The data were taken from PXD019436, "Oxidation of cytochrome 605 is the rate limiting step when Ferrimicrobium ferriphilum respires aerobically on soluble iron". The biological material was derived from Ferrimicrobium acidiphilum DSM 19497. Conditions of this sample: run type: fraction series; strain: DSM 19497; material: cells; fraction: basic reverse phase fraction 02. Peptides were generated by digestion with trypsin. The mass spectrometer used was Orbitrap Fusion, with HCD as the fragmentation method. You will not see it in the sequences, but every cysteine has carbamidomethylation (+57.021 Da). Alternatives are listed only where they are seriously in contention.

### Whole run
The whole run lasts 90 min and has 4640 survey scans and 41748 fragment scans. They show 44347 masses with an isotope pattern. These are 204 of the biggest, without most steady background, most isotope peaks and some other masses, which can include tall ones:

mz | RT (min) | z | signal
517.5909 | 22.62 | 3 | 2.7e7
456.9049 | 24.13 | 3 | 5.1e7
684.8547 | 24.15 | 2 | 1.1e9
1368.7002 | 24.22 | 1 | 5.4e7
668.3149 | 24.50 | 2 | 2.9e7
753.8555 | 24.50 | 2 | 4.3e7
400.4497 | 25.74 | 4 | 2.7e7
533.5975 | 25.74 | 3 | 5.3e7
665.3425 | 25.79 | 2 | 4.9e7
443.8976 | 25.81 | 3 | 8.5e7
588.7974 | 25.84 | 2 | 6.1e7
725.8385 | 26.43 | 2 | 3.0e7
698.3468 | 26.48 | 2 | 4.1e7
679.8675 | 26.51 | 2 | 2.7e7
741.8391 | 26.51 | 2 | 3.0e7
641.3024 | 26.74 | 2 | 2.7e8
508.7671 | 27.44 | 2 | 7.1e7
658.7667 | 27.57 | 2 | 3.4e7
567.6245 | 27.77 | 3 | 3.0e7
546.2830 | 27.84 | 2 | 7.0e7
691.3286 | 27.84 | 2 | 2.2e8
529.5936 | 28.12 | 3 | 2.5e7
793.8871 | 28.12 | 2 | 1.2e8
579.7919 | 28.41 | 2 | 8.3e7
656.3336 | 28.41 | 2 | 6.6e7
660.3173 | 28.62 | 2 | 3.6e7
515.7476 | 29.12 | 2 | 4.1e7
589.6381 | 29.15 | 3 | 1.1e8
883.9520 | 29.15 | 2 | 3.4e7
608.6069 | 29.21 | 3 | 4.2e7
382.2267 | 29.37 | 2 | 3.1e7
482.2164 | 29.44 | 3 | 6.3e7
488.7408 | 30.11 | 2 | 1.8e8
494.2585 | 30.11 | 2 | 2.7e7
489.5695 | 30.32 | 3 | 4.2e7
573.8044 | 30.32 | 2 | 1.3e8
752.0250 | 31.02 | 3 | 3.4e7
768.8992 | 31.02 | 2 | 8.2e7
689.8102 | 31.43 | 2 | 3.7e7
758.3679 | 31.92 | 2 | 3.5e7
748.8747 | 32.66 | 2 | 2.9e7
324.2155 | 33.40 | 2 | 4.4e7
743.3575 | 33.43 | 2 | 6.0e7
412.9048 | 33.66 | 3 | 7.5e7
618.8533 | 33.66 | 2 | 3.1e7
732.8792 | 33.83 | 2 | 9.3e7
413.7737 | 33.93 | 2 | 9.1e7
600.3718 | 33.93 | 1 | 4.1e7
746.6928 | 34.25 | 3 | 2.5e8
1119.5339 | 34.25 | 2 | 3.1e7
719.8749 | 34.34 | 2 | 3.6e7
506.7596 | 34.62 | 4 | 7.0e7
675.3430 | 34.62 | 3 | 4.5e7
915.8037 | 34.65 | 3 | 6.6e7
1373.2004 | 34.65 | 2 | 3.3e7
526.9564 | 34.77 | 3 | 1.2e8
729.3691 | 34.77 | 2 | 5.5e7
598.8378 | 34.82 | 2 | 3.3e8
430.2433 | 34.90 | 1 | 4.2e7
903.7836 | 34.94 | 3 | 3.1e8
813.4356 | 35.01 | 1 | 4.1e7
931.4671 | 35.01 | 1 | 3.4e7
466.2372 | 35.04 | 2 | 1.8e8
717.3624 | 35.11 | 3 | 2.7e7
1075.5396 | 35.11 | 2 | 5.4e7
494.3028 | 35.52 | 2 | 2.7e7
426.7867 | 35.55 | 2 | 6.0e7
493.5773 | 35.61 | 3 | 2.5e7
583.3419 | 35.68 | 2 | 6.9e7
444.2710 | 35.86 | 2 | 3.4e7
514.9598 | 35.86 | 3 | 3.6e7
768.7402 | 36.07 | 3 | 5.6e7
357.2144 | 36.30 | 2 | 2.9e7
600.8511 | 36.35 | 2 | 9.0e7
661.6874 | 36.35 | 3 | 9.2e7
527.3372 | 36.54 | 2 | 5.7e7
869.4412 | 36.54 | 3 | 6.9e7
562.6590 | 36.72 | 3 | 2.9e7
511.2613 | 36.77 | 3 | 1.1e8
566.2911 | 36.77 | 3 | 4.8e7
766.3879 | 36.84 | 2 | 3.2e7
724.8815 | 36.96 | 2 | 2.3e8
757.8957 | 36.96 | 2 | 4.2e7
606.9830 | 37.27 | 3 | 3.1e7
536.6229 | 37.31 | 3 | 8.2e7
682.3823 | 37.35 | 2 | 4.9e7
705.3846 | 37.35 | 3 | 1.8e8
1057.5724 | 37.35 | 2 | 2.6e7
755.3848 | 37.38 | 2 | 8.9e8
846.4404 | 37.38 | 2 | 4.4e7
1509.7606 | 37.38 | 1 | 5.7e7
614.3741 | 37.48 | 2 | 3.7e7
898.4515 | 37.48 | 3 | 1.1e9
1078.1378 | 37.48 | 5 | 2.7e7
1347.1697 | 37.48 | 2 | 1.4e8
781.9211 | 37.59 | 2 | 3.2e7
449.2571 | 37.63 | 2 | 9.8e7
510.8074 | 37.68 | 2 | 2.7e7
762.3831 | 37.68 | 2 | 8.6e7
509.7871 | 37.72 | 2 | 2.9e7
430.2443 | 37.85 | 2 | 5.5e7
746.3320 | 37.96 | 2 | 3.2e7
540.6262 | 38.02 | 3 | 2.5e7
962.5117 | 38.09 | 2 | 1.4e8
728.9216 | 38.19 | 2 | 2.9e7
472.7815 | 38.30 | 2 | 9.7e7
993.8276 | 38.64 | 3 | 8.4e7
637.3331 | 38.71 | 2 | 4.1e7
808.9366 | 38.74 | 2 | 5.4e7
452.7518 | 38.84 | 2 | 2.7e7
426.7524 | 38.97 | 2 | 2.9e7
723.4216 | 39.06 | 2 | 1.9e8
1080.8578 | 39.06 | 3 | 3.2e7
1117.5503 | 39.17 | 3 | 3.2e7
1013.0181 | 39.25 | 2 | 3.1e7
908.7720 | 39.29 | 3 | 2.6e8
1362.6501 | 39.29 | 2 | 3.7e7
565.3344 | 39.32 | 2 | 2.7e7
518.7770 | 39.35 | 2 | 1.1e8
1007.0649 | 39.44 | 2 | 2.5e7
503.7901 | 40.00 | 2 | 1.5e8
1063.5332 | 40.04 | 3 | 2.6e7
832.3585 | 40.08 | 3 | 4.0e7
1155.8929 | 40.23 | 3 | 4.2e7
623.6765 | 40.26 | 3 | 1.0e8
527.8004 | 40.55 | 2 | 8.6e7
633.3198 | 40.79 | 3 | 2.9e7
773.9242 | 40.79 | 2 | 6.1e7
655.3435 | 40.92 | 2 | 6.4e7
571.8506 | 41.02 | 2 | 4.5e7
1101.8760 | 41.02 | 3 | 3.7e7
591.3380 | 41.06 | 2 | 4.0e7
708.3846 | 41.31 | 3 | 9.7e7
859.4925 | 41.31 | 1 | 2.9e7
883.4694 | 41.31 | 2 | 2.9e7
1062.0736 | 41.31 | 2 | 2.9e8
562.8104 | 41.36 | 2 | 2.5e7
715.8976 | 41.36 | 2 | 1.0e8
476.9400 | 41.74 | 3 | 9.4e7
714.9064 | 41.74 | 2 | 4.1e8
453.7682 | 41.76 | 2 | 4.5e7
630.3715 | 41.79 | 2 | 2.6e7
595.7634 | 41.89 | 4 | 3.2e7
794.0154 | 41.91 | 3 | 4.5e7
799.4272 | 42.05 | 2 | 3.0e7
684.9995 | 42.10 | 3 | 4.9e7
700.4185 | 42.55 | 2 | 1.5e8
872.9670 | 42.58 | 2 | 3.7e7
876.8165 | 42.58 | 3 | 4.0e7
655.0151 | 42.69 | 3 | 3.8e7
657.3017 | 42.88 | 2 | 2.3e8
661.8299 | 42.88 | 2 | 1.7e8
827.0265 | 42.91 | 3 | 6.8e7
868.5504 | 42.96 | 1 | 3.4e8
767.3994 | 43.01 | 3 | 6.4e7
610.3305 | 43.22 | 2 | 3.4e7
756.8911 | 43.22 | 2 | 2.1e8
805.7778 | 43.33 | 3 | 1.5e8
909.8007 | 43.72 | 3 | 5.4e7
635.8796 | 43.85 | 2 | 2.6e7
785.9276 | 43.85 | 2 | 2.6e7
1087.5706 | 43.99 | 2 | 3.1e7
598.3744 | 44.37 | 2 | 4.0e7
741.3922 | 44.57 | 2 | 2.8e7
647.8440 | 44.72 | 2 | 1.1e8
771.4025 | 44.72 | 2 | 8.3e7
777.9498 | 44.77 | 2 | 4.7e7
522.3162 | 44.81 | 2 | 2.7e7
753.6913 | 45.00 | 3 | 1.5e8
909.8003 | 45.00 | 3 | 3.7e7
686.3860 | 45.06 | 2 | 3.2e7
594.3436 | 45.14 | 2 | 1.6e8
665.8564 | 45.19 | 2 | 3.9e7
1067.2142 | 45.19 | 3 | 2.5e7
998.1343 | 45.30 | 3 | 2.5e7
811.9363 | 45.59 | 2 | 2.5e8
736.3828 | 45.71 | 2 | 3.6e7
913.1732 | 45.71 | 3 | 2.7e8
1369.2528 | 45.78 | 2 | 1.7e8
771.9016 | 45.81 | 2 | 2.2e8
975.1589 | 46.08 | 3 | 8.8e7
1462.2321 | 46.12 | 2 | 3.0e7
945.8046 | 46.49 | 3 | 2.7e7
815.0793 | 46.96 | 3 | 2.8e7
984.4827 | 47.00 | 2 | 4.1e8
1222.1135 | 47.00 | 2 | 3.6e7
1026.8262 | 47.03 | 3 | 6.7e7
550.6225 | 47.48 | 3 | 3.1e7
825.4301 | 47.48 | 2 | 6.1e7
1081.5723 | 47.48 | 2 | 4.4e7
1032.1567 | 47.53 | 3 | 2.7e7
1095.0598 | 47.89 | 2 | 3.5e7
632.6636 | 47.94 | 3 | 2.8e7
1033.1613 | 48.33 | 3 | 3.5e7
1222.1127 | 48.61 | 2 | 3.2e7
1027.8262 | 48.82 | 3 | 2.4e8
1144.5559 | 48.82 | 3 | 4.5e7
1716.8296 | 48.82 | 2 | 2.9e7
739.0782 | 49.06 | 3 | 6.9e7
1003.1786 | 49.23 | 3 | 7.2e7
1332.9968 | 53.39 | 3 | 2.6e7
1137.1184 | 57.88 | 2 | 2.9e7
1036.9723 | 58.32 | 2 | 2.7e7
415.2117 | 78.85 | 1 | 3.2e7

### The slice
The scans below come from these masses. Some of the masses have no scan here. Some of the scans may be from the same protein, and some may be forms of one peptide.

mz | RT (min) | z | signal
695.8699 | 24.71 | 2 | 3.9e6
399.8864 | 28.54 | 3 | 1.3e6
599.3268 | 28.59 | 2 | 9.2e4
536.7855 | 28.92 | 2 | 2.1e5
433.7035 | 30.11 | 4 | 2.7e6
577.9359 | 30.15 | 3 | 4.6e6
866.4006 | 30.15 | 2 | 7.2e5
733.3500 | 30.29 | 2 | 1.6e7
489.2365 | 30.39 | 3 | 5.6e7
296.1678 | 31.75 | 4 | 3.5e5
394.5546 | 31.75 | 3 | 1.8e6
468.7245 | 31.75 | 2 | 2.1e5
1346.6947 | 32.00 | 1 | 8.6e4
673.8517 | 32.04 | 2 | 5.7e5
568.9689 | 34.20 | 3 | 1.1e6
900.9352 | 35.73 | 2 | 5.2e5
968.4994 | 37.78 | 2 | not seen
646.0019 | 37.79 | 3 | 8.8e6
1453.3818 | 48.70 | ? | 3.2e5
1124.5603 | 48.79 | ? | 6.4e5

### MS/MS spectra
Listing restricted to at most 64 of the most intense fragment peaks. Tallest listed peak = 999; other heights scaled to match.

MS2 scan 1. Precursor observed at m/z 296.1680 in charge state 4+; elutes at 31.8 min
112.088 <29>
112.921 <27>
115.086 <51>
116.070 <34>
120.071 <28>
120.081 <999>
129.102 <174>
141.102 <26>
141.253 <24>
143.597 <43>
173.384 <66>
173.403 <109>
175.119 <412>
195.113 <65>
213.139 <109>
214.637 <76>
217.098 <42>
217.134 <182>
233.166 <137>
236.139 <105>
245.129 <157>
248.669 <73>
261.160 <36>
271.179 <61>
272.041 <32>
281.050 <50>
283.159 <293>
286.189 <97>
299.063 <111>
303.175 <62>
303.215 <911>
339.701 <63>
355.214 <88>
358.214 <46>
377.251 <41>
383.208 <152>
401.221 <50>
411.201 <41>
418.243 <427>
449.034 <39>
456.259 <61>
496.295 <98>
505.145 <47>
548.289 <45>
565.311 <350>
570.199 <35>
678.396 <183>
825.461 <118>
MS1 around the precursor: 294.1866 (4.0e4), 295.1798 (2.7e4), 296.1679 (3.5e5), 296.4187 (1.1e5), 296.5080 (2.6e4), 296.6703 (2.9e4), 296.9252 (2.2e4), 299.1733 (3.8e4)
Annotation: y1 = 175.119, y2 = 303.215, y3 = 418.243, y4 = 565.311, y4++ = 283.159, y5 = 678.396, y5++ = 339.701, y6 = 825.461, y2-NH3 = 286.189, y2-NH3++ = 143.597, y4-NH3 = 548.289, int(PF-CO) = 217.134, int(FI-CO) = 233.166, int(PF) = 245.129, int(FI) = 261.160, int(PFI) = 358.214, imm. R-NH3 = 112.088, imm. F = 120.081
Sequence: MKPFIFDKR, probability 99%

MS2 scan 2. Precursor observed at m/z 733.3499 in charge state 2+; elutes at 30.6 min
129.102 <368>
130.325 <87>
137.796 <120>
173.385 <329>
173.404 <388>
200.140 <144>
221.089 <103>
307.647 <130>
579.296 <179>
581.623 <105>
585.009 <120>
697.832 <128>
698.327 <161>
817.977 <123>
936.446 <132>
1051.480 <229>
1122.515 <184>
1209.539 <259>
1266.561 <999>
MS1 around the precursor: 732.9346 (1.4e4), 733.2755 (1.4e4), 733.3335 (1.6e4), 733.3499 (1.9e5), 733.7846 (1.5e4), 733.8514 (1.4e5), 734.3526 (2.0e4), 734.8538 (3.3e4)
Annotation: y5 = 579.296, y8 = 936.446, y9 = 1051.480, y10 = 1122.515, y11 = 1209.539, y12 = 1266.561, y13++ = 697.832, b2 = 200.140, y13++ iso1 = 698.327
Sequence: AKGSADDELAAFDR, probability 99%

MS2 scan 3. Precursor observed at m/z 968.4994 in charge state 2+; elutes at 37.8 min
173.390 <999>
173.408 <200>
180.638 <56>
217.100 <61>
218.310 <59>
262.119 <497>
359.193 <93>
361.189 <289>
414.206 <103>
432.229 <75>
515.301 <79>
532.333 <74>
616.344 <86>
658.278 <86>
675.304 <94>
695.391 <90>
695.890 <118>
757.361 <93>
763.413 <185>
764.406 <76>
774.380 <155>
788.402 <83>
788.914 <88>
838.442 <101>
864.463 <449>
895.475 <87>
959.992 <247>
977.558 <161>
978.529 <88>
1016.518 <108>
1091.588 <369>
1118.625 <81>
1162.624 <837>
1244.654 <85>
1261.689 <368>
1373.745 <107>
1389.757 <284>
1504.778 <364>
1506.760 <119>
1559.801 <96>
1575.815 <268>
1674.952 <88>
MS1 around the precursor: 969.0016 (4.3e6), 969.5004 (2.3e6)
Annotation: y3 = 359.193, y4 = 515.301, y5 = 616.344, y6 = 763.413, y7 = 864.463, y8 = 977.558, y9 = 1091.588, y10 = 1162.624, y11 = 1261.689, y12 = 1389.757, y12++ = 695.391, y13 = 1504.778, y14 = 1575.815, y14++ = 788.402, b2 = 262.119, b3 = 361.189, b4 = 432.229, b6 = 675.304, b7 = 774.380, y11-NH3 = 1244.654, b6-NH3 = 658.278, b7-NH3 = 757.361, b14-H2O = 1559.801, p-NH3++ = 959.992, y12++ iso1 = 695.890
Sequence: FNVADQVANITFTRPDK, probability 99%

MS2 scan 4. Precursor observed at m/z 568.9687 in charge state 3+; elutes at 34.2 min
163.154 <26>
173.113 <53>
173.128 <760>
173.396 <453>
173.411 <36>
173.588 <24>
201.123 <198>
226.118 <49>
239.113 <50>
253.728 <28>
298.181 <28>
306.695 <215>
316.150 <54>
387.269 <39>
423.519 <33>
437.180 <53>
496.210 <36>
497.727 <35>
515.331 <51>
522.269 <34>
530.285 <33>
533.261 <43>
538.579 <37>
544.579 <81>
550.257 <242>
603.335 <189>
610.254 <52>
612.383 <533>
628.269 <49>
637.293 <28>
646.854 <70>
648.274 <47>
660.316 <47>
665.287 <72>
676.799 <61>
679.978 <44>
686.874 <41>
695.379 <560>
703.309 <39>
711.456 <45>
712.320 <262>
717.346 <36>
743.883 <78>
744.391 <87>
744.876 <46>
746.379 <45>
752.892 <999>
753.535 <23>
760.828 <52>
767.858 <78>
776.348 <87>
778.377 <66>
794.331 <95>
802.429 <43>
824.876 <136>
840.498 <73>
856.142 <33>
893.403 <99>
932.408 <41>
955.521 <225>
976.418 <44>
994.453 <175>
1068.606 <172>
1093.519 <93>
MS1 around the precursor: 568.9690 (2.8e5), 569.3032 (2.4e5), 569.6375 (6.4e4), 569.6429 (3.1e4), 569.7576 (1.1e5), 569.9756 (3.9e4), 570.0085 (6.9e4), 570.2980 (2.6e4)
Annotation: y3 = 387.269, y4 = 515.331, y5 = 612.383, y5++ = 306.695, y6 = 711.456, y7 = 840.498, y8 = 955.521, y9 = 1068.606, y10++ = 603.335, y11++ = 646.854, y12++ = 695.379, y13++ = 752.892, y14++ = 802.429, b2 = 201.123, b3 = 316.150, b6 = 637.293, b9 = 994.453, b9++ = 497.727, b10 = 1093.519, y5-NH3++ = 298.181, y13-H2O++ = 743.883, a2 = 173.128, int(PQ) = 226.118, int(DPSH) = 437.180, y13-H2O++ iso1 = 744.391
Sequence: TVDPSHLDEVPQIVR, probability 99%

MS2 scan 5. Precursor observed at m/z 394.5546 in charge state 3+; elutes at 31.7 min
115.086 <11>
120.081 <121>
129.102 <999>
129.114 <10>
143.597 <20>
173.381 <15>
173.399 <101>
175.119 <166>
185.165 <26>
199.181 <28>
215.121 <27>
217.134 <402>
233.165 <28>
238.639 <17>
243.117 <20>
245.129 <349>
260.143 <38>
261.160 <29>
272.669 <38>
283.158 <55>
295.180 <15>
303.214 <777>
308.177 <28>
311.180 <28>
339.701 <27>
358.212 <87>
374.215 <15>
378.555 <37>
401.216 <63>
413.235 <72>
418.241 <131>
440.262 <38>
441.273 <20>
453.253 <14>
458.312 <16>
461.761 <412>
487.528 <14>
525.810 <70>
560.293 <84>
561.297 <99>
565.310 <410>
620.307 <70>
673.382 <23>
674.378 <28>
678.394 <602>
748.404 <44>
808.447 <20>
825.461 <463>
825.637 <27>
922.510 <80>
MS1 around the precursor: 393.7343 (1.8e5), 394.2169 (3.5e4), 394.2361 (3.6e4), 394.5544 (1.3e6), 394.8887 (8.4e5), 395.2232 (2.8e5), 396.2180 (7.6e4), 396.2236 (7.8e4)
The same neutral mass as scan 1, in a different charge state and at about the same time. The peaks in common include that scan's y1, y2, y3, y4, y4++, y5, y5++ and y6.
Annotation: y1 = 175.119, y2 = 303.214, y3 = 418.241, y4 = 565.310, y4++ = 283.158, y5 = 678.394, y5++ = 339.701, y6 = 825.461, y6++ = 413.235, y7 = 922.510, y7++ = 461.761, y7+++ = 308.177, y8++ = 525.810, b2 = 260.143, y2-NH3++ = 143.597, y3-NH3 = 401.216, b2-NH3 = 243.117, int(PF-CO) = 217.134, int(FI-CO) = 233.165, int(PF) = 245.129, int(FI) = 261.160, int(PFI) = 358.212, int(PFIFD) = 620.307, int(PFIFDK) = 748.404, imm. F = 120.081, imm. R = 129.114
Sequence: MKPFIFDKR, probability 99%

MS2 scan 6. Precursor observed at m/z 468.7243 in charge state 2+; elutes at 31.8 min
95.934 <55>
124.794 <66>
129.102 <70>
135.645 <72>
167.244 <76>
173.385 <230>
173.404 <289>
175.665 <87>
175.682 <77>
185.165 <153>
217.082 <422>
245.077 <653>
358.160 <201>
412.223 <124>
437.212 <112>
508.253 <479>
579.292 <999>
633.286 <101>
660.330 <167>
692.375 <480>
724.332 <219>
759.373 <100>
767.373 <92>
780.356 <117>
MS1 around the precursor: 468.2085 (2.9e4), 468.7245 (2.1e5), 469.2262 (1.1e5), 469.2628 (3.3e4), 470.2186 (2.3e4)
Annotation: y3 = 437.212, y4 = 508.253, y5 = 579.292, y6 = 692.375, b2 = 245.077, b3 = 358.160, a2 = 217.082
Sequence: DELAAFDR, probability 98%

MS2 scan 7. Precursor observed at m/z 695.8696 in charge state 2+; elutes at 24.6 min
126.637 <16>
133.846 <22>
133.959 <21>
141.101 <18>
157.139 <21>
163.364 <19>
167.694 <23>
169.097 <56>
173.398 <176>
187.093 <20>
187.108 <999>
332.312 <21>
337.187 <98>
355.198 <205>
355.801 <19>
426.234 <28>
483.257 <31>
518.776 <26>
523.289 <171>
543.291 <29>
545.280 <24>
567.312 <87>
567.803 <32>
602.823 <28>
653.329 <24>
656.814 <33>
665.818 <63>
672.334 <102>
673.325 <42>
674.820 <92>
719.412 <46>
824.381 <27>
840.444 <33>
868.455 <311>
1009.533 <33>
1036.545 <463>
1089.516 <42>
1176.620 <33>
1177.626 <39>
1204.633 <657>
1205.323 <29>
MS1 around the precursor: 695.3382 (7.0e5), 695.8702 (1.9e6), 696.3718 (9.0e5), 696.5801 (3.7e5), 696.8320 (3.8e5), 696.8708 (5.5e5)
Annotation: y2 = 187.108, y4 = 355.198, y5 = 426.234, y6 = 523.289, y8 = 719.412, b6 = 543.291, b7 = 672.334, b9 = 868.455, b10++ = 483.257, b11 = 1036.545, b11++ = 518.776, b13 = 1204.633, b13++ = 602.823, y2-H2O = 169.097, y4-H2O = 337.187
Sequence: SKAGQAEPVPAPAPA, probability 99%

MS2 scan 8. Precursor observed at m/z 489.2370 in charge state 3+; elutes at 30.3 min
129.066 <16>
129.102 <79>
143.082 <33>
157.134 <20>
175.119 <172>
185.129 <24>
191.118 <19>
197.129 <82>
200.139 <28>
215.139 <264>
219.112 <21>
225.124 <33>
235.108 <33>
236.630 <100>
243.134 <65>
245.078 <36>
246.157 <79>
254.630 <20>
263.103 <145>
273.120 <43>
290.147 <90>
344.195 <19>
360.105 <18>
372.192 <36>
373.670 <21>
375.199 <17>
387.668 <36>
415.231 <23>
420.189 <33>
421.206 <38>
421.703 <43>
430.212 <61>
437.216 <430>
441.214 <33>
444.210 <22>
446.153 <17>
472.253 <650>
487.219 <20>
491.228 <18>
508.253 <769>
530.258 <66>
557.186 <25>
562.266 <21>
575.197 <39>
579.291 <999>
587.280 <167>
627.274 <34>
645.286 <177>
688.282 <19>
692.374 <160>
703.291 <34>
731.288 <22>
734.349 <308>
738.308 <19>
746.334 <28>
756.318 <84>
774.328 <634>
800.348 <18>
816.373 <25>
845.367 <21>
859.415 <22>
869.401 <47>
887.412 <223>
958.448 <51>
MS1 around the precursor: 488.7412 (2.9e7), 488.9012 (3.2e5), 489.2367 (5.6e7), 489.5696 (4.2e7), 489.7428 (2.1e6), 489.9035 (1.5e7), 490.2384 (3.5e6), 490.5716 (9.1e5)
Against scan 6, this peptide measures about 529.26 Da heavier. Shared peaks include scan 6's y3, y4, y5 and y6. Moved by the same mass: scan 6's b2 to 774.328 (b8 here), b3 to 887.412 (b9 here).
Annotation: y1 = 175.119, y2 = 290.147, y3 = 437.216, y3++ = 219.112, y4 = 508.253, y4++ = 254.630, y5 = 579.291, y6 = 692.374, b2 = 200.139, b4 = 344.195, b5 = 415.231, b6 = 530.258, b7 = 645.286, b8 = 774.328, b8++ = 387.668, b9 = 887.412, b9++ = 444.210, b10 = 958.448, y2-NH3 = 273.120, y3-NH3 = 420.189, y4-NH3 = 491.228, y5-NH3 = 562.266, b7-H2O = 627.274, b8-H2O = 756.318, b9-H2O = 869.401, a8 = 746.334, a9 = 859.415, int(AA) = 143.082, int(LA-CO) = 157.134, int(LA) = 185.129, int(FD-CO) = 235.108, int(DE) = 245.078, int(FD) = 263.103, int(DDE) = 360.105
Sequence: AKGSADDELAAFDR, probability 95%
Likely also present: EIFDPEAR (2+, m/z 488.74): b2 = 243.134, y2 = 246.157, y3 = 375.199, y4 = 472.253, y5 = 587.280, y6 = 734.349

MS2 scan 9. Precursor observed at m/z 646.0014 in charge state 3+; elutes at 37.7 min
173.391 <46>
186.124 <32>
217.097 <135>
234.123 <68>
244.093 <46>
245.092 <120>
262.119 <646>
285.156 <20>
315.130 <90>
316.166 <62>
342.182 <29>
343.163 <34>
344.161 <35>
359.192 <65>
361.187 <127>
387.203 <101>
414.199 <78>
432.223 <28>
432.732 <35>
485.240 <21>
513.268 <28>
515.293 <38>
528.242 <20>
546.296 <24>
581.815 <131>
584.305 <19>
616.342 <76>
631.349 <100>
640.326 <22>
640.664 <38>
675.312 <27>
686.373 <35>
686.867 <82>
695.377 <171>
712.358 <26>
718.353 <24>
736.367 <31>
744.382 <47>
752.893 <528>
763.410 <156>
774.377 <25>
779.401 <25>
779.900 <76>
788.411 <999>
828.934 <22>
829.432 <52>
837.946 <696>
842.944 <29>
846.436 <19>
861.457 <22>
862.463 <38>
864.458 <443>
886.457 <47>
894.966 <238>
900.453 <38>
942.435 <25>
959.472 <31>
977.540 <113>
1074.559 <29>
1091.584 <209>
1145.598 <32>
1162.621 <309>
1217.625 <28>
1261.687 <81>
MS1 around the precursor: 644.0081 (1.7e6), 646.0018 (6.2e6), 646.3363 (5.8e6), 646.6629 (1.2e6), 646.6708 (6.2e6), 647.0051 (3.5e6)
The same neutral mass as scan 3, in a different charge state and at about the same time. Shared peaks include scan 3's y6, y7, y8, y9, y10, y11, y12++ and y14++.
Annotation: y3 = 359.192, y4 = 515.293, y5 = 616.342, y6 = 763.410, y7 = 864.458, y7++ = 432.732, y8 = 977.540, y9 = 1091.584, y9++ = 546.296, y10 = 1162.621, y10++ = 581.815, y11 = 1261.687, y11++ = 631.349, y12++ = 695.377, y13++ = 752.893, y14++ = 788.411, y16++ = 894.966, b2 = 262.119, b3 = 361.187, b4 = 432.223, b6 = 675.312, b7 = 774.377, y9-NH3 = 1074.559, y10-NH3 = 1145.598, y12-H2O++ = 686.373, y12-NH3++ = 686.867, y13-NH3++ = 744.382, y14-H2O++ = 779.401, y14-NH3++ = 779.900, b2-NH3 = 245.092, b3-NH3 = 344.161, b9-NH3 = 942.435, b15-H2O++ = 828.934, a2 = 234.123, p-NH3+++ = 640.326, int(DQ) = 244.093, int(NVA) = 285.156, int(ADQ) = 315.130, int(DQV) = 343.163, int(VADQ) = 414.199, p-NH3+++ iso1 = 640.664
Sequence: FNVADQVANITFTRPDK, probability 99%

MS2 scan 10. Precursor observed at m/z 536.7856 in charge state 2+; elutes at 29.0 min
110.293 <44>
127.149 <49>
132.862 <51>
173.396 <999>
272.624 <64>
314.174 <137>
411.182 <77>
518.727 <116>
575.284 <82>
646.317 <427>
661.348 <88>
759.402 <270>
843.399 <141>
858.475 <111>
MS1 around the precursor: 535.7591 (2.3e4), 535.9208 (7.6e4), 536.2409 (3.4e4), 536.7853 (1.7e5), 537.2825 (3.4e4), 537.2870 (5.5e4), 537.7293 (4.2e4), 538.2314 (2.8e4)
Annotation: y5 = 575.284, y6 = 646.317, y7 = 759.402, y8 = 858.475, b3 = 314.174
Sequence: VDVLAQ[Deamidated]EAAR, probability 85%

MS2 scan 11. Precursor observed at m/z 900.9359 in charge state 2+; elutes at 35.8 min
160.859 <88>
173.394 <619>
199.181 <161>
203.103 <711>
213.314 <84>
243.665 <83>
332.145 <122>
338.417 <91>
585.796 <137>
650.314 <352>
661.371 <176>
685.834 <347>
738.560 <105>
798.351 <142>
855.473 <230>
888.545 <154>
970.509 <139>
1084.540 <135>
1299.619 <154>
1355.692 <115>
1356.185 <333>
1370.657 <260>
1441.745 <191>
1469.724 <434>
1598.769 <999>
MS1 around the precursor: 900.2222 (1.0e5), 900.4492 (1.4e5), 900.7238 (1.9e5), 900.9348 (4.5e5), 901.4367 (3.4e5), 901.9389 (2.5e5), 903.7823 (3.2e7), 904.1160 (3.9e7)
Annotation: y2 = 203.103, y3 = 332.145, b9 = 855.473, b12++ = 585.796, b13 = 1299.619, b13++ = 650.314, b14 = 1370.657, b14++ = 685.834, b15 = 1469.724, b16 = 1598.769
Sequence: RGDGSVGLIDQ[Deamidated]AEAVEPS, probability 85%

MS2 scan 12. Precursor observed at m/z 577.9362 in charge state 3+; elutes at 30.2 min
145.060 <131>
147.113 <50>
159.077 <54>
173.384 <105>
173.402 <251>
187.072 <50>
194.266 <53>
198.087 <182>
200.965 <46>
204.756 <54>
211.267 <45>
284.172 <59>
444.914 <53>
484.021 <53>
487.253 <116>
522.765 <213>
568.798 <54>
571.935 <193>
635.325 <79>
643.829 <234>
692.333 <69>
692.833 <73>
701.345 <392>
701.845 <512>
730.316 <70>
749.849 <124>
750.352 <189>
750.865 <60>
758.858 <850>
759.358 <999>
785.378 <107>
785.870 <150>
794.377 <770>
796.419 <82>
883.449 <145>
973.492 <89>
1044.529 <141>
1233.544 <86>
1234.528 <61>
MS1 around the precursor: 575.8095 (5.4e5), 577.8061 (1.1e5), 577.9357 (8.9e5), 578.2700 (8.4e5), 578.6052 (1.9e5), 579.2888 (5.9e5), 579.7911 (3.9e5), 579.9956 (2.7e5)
Annotation: y1 = 147.113, y2 = 284.172, y8 = 973.492, y8++ = 487.253, y9 = 1044.529, y9++ = 522.765, y11++ = 643.829, y12++ = 701.345, y13++ = 758.858, y14++ = 794.377, b2 = 145.060, y11-NH3++ = 635.325, y12-H2O++ = 692.333, y12-NH3++ = 692.833, y13-H2O++ = 749.849, y13-NH3++ = 750.352, y14-H2O++ = 785.378, y14-NH3++ = 785.870, b3-H2O = 198.087, p-H2O+++ = 571.935, int(SA) = 159.077, int(AD) = 187.072, y12++ iso1 = 701.845, y13++ iso1 = 759.358
Sequence: GSADDELAAFDRAEHK, probability 99%

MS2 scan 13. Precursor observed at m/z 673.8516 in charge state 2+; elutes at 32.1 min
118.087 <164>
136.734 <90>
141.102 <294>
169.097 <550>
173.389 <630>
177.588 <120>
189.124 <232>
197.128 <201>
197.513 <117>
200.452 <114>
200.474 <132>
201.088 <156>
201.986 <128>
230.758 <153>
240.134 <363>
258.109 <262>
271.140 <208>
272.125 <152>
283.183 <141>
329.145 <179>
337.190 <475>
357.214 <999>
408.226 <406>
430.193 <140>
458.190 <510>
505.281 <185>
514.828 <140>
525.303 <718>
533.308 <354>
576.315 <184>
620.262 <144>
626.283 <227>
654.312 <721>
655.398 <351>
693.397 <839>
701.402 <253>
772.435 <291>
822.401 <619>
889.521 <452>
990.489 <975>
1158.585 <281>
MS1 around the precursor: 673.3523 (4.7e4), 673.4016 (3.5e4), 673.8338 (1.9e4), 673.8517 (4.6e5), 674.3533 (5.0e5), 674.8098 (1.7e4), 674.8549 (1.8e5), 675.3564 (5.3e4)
Annotation: y1 = 118.087, y2 = 189.124, y4 = 357.214, y6 = 525.303, y8 = 693.397, y10 = 889.521, b3 = 258.109, b4 = 329.145, b5 = 458.190, b7 = 654.312, b9 = 822.401, b11 = 990.489, b13 = 1158.585, a5 = 430.193, int(PA-CO) = 141.102, int(PA) = 169.097, int(PV) = 197.128, int(Q[Deamidated]A) = 201.088, int(APA) = 240.134, int(PAPA) = 337.190, int(PAPAA) = 408.226, int(PAPAPA) = 505.281, int(PVPAPA) = 533.308
Sequence: AGQ[Deamidated]AEPVPAPAPAAV, probability 95%

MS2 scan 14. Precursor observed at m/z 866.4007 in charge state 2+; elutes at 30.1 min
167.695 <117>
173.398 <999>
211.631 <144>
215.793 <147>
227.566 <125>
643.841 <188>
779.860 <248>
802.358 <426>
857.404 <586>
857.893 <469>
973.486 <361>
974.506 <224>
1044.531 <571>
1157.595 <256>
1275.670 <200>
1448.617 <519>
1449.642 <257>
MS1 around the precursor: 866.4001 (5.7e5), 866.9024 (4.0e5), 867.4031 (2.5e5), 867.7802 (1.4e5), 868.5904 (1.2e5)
Same neutral mass as scan 12, in a different charge state and at about the same time. The peaks in common include that scan's y8, y9 and y11++.
Annotation: y8 = 973.486, y9 = 1044.531, y10 = 1157.595, y11++ = 643.841, b14 = 1448.617, p-H2O++ = 857.404, p-NH3++ = 857.893
Sequence: GSADDELAAFDRAEHK, probability 90%

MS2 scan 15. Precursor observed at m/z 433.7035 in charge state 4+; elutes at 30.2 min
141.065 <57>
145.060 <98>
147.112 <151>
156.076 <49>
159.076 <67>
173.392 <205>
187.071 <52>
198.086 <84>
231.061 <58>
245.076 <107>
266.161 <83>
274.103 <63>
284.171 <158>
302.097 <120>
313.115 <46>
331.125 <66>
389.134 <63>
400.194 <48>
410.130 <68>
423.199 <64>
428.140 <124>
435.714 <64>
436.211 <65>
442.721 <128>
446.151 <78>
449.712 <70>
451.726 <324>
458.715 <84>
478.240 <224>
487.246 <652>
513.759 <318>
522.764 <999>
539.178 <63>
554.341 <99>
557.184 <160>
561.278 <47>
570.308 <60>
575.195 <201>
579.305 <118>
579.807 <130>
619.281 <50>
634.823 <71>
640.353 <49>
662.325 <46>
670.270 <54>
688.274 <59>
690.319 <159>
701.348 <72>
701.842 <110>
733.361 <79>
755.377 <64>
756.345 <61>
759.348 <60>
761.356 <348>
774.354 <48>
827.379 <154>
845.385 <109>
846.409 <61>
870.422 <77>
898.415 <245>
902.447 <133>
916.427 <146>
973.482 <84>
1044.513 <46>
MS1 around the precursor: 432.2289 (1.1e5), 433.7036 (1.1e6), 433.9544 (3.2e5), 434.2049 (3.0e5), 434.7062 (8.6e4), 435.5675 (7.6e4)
The same neutral mass as scan 12, in a different charge state and at about the same time. Shared peaks include scan 12's b2, y1, y2, y8, y8++, y9 and y9++.
Annotation: y1 = 147.112, y2 = 284.171, y5 = 640.353, y6 = 755.377, y7 = 902.447, y7++ = 451.726, y8 = 973.482, y8++ = 487.246, y9 = 1044.513, y9++ = 522.764, y10++ = 579.305, b2 = 145.060, b4 = 331.125, b5 = 446.151, b6 = 575.195, b7 = 688.274, y2-H2O = 266.161, y7-H2O++ = 442.721, y8-H2O++ = 478.240, y9-H2O++ = 513.759, y11-H2O++ = 634.823, b3-H2O = 198.086, b4-H2O = 313.115, b5-H2O = 428.140, b6-H2O = 557.184, b7-H2O = 670.270, int(SA-H2O) = 141.065, int(SA) = 159.076, int(AD) = 187.071, int(DD) = 231.061, int(DE) = 245.076, int(SAD) = 274.103, int(ADD) = 302.097, y10++ iso1 = 579.807
Sequence: GSADDELAAFDRAEHK, probability 99%

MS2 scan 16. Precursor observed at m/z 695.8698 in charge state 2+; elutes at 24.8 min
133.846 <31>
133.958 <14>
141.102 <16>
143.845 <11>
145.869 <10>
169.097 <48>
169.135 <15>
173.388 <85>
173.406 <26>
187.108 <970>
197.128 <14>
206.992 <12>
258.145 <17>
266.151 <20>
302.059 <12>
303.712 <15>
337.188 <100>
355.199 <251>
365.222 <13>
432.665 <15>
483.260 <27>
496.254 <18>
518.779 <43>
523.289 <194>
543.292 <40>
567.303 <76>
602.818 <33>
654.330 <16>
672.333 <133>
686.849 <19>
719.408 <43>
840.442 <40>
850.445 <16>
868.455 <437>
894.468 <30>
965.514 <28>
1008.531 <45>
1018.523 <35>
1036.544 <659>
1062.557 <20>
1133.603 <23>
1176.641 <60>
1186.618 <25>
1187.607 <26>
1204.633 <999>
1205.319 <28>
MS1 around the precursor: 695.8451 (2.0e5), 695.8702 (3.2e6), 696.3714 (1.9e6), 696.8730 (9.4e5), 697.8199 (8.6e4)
The same precursor as scan 7 and at about the same time. Recurring here: scan 7's b11, b11++, b13, b13++, y2, y4, y6 and y8.
Annotation: y2 = 187.108, y3 = 258.145, y4 = 355.199, y6 = 523.289, y8 = 719.408, b6 = 543.292, b7 = 672.333, b9 = 868.455, b10 = 965.514, b10++ = 483.260, b11 = 1036.544, b11++ = 518.779, b12 = 1133.603, b12++ = 567.303, b13 = 1204.633, b13++ = 602.818, y2-H2O = 169.097, y4-H2O = 337.188, b7-H2O = 654.330, b9-H2O = 850.445, b11-H2O = 1018.523, b13-H2O = 1186.618, b13-NH3 = 1187.607, a13 = 1176.641, int(PV-CO) = 169.135, int(PV) = 197.128, int(PAP) = 266.151, int(PVPA) = 365.222
Sequence: SKAGQAEPVPAPAPA, probability 99%

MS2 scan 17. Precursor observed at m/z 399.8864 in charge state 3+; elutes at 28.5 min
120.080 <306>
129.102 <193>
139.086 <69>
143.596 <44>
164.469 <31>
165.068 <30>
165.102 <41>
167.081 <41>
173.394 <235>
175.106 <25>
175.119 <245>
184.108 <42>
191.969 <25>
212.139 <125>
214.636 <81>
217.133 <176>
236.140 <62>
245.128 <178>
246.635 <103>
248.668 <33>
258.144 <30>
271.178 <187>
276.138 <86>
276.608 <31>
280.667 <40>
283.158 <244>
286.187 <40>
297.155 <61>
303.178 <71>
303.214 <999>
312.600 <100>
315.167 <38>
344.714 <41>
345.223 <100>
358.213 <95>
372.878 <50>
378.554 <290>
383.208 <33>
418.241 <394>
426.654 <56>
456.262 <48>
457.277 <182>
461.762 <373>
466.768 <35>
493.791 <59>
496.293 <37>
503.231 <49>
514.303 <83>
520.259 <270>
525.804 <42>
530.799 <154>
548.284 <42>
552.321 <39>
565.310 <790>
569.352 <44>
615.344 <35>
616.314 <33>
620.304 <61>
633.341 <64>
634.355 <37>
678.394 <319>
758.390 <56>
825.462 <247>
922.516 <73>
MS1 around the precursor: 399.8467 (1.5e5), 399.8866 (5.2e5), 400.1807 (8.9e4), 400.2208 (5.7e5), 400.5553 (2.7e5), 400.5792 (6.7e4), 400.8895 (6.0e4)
Against scan 1, this peptide measures about 15.99 Da heavier. Shared peaks include that scan's y1, y2, y3, y4, y4++, y5 and y6.
Annotation: y1 = 175.119, y2 = 303.214, y3 = 418.241, y4 = 565.310, y4++ = 283.158, y5 = 678.394, y6 = 825.462, y7 = 922.516, y7++ = 461.762, y8++ = 525.804, b2 = 276.138, b4 = 520.259, b5 = 633.341, y2-NH3 = 286.187, y2-NH3++ = 143.596, y4-NH3 = 548.284, b2-CH4SO = 212.139, b4-CH4SO = 456.262, b4-NH3 = 503.231, b5-NH3 = 616.314, p-CH4SO+++ = 378.554, int(PF-CO) = 217.133, int(PF) = 245.128, int(PFI) = 358.213, int(PFIFD) = 620.304, imm. F = 120.080
Sequence: M[Oxidation]KPFIFDKR, probability 99%

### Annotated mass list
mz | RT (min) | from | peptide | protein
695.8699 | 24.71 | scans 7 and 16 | SKAGQAEPVPAPAPA | rpsB
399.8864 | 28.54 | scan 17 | M[Oxidation]KPFIFDKR | rpsB
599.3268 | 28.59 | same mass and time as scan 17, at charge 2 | M[Oxidation]KPFIFDKR | rpsB
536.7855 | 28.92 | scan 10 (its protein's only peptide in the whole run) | VDVLAQ[Deamidated]EAAR | rnhA (rests on one peptide)
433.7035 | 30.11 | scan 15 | GSADDELAAFDRAEHK | hpf
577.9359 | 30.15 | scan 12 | GSADDELAAFDRAEHK | hpf
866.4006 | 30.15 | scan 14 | GSADDELAAFDRAEHK | hpf
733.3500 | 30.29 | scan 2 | AKGSADDELAAFDR | hpf
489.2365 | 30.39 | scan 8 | AKGSADDELAAFDR | hpf
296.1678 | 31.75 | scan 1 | MKPFIFDKR | rpsB
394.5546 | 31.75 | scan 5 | MKPFIFDKR | rpsB
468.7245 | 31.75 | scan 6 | DELAAFDR | hpf
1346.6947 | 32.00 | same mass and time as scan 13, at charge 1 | AGQ[Deamidated]AEPVPAPAPAAV | rpsB
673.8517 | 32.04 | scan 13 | AGQ[Deamidated]AEPVPAPAPAAV | rpsB
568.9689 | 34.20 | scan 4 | TVDPSHLDEVPQIVR | hpf
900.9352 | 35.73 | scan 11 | RGDGSVGLIDQ[Deamidated]AEAVEPS | hpf
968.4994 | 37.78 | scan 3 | FNVADQVANITFTRPDK | paaG2
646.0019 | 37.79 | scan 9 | FNVADQVANITFTRPDK | paaG2
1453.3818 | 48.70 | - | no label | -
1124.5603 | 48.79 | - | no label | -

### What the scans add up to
- Scans 1, 5, 7, 13, 16 and 17: 3 peptides of Small ribosomal subunit protein uS2 (rpsB, A0A0D8FWS9). These scans cover residues 30-38 and 229-245 of its 245 residues.
- Scans 2, 4, 6, 8, 11, 12, 14 and 15: 5 peptides of Ribosome hibernation promoting factor (hpf, A0A0D8FUW9). These scans cover residues 68-85, 110-124 and 166-183 of its 183 residues.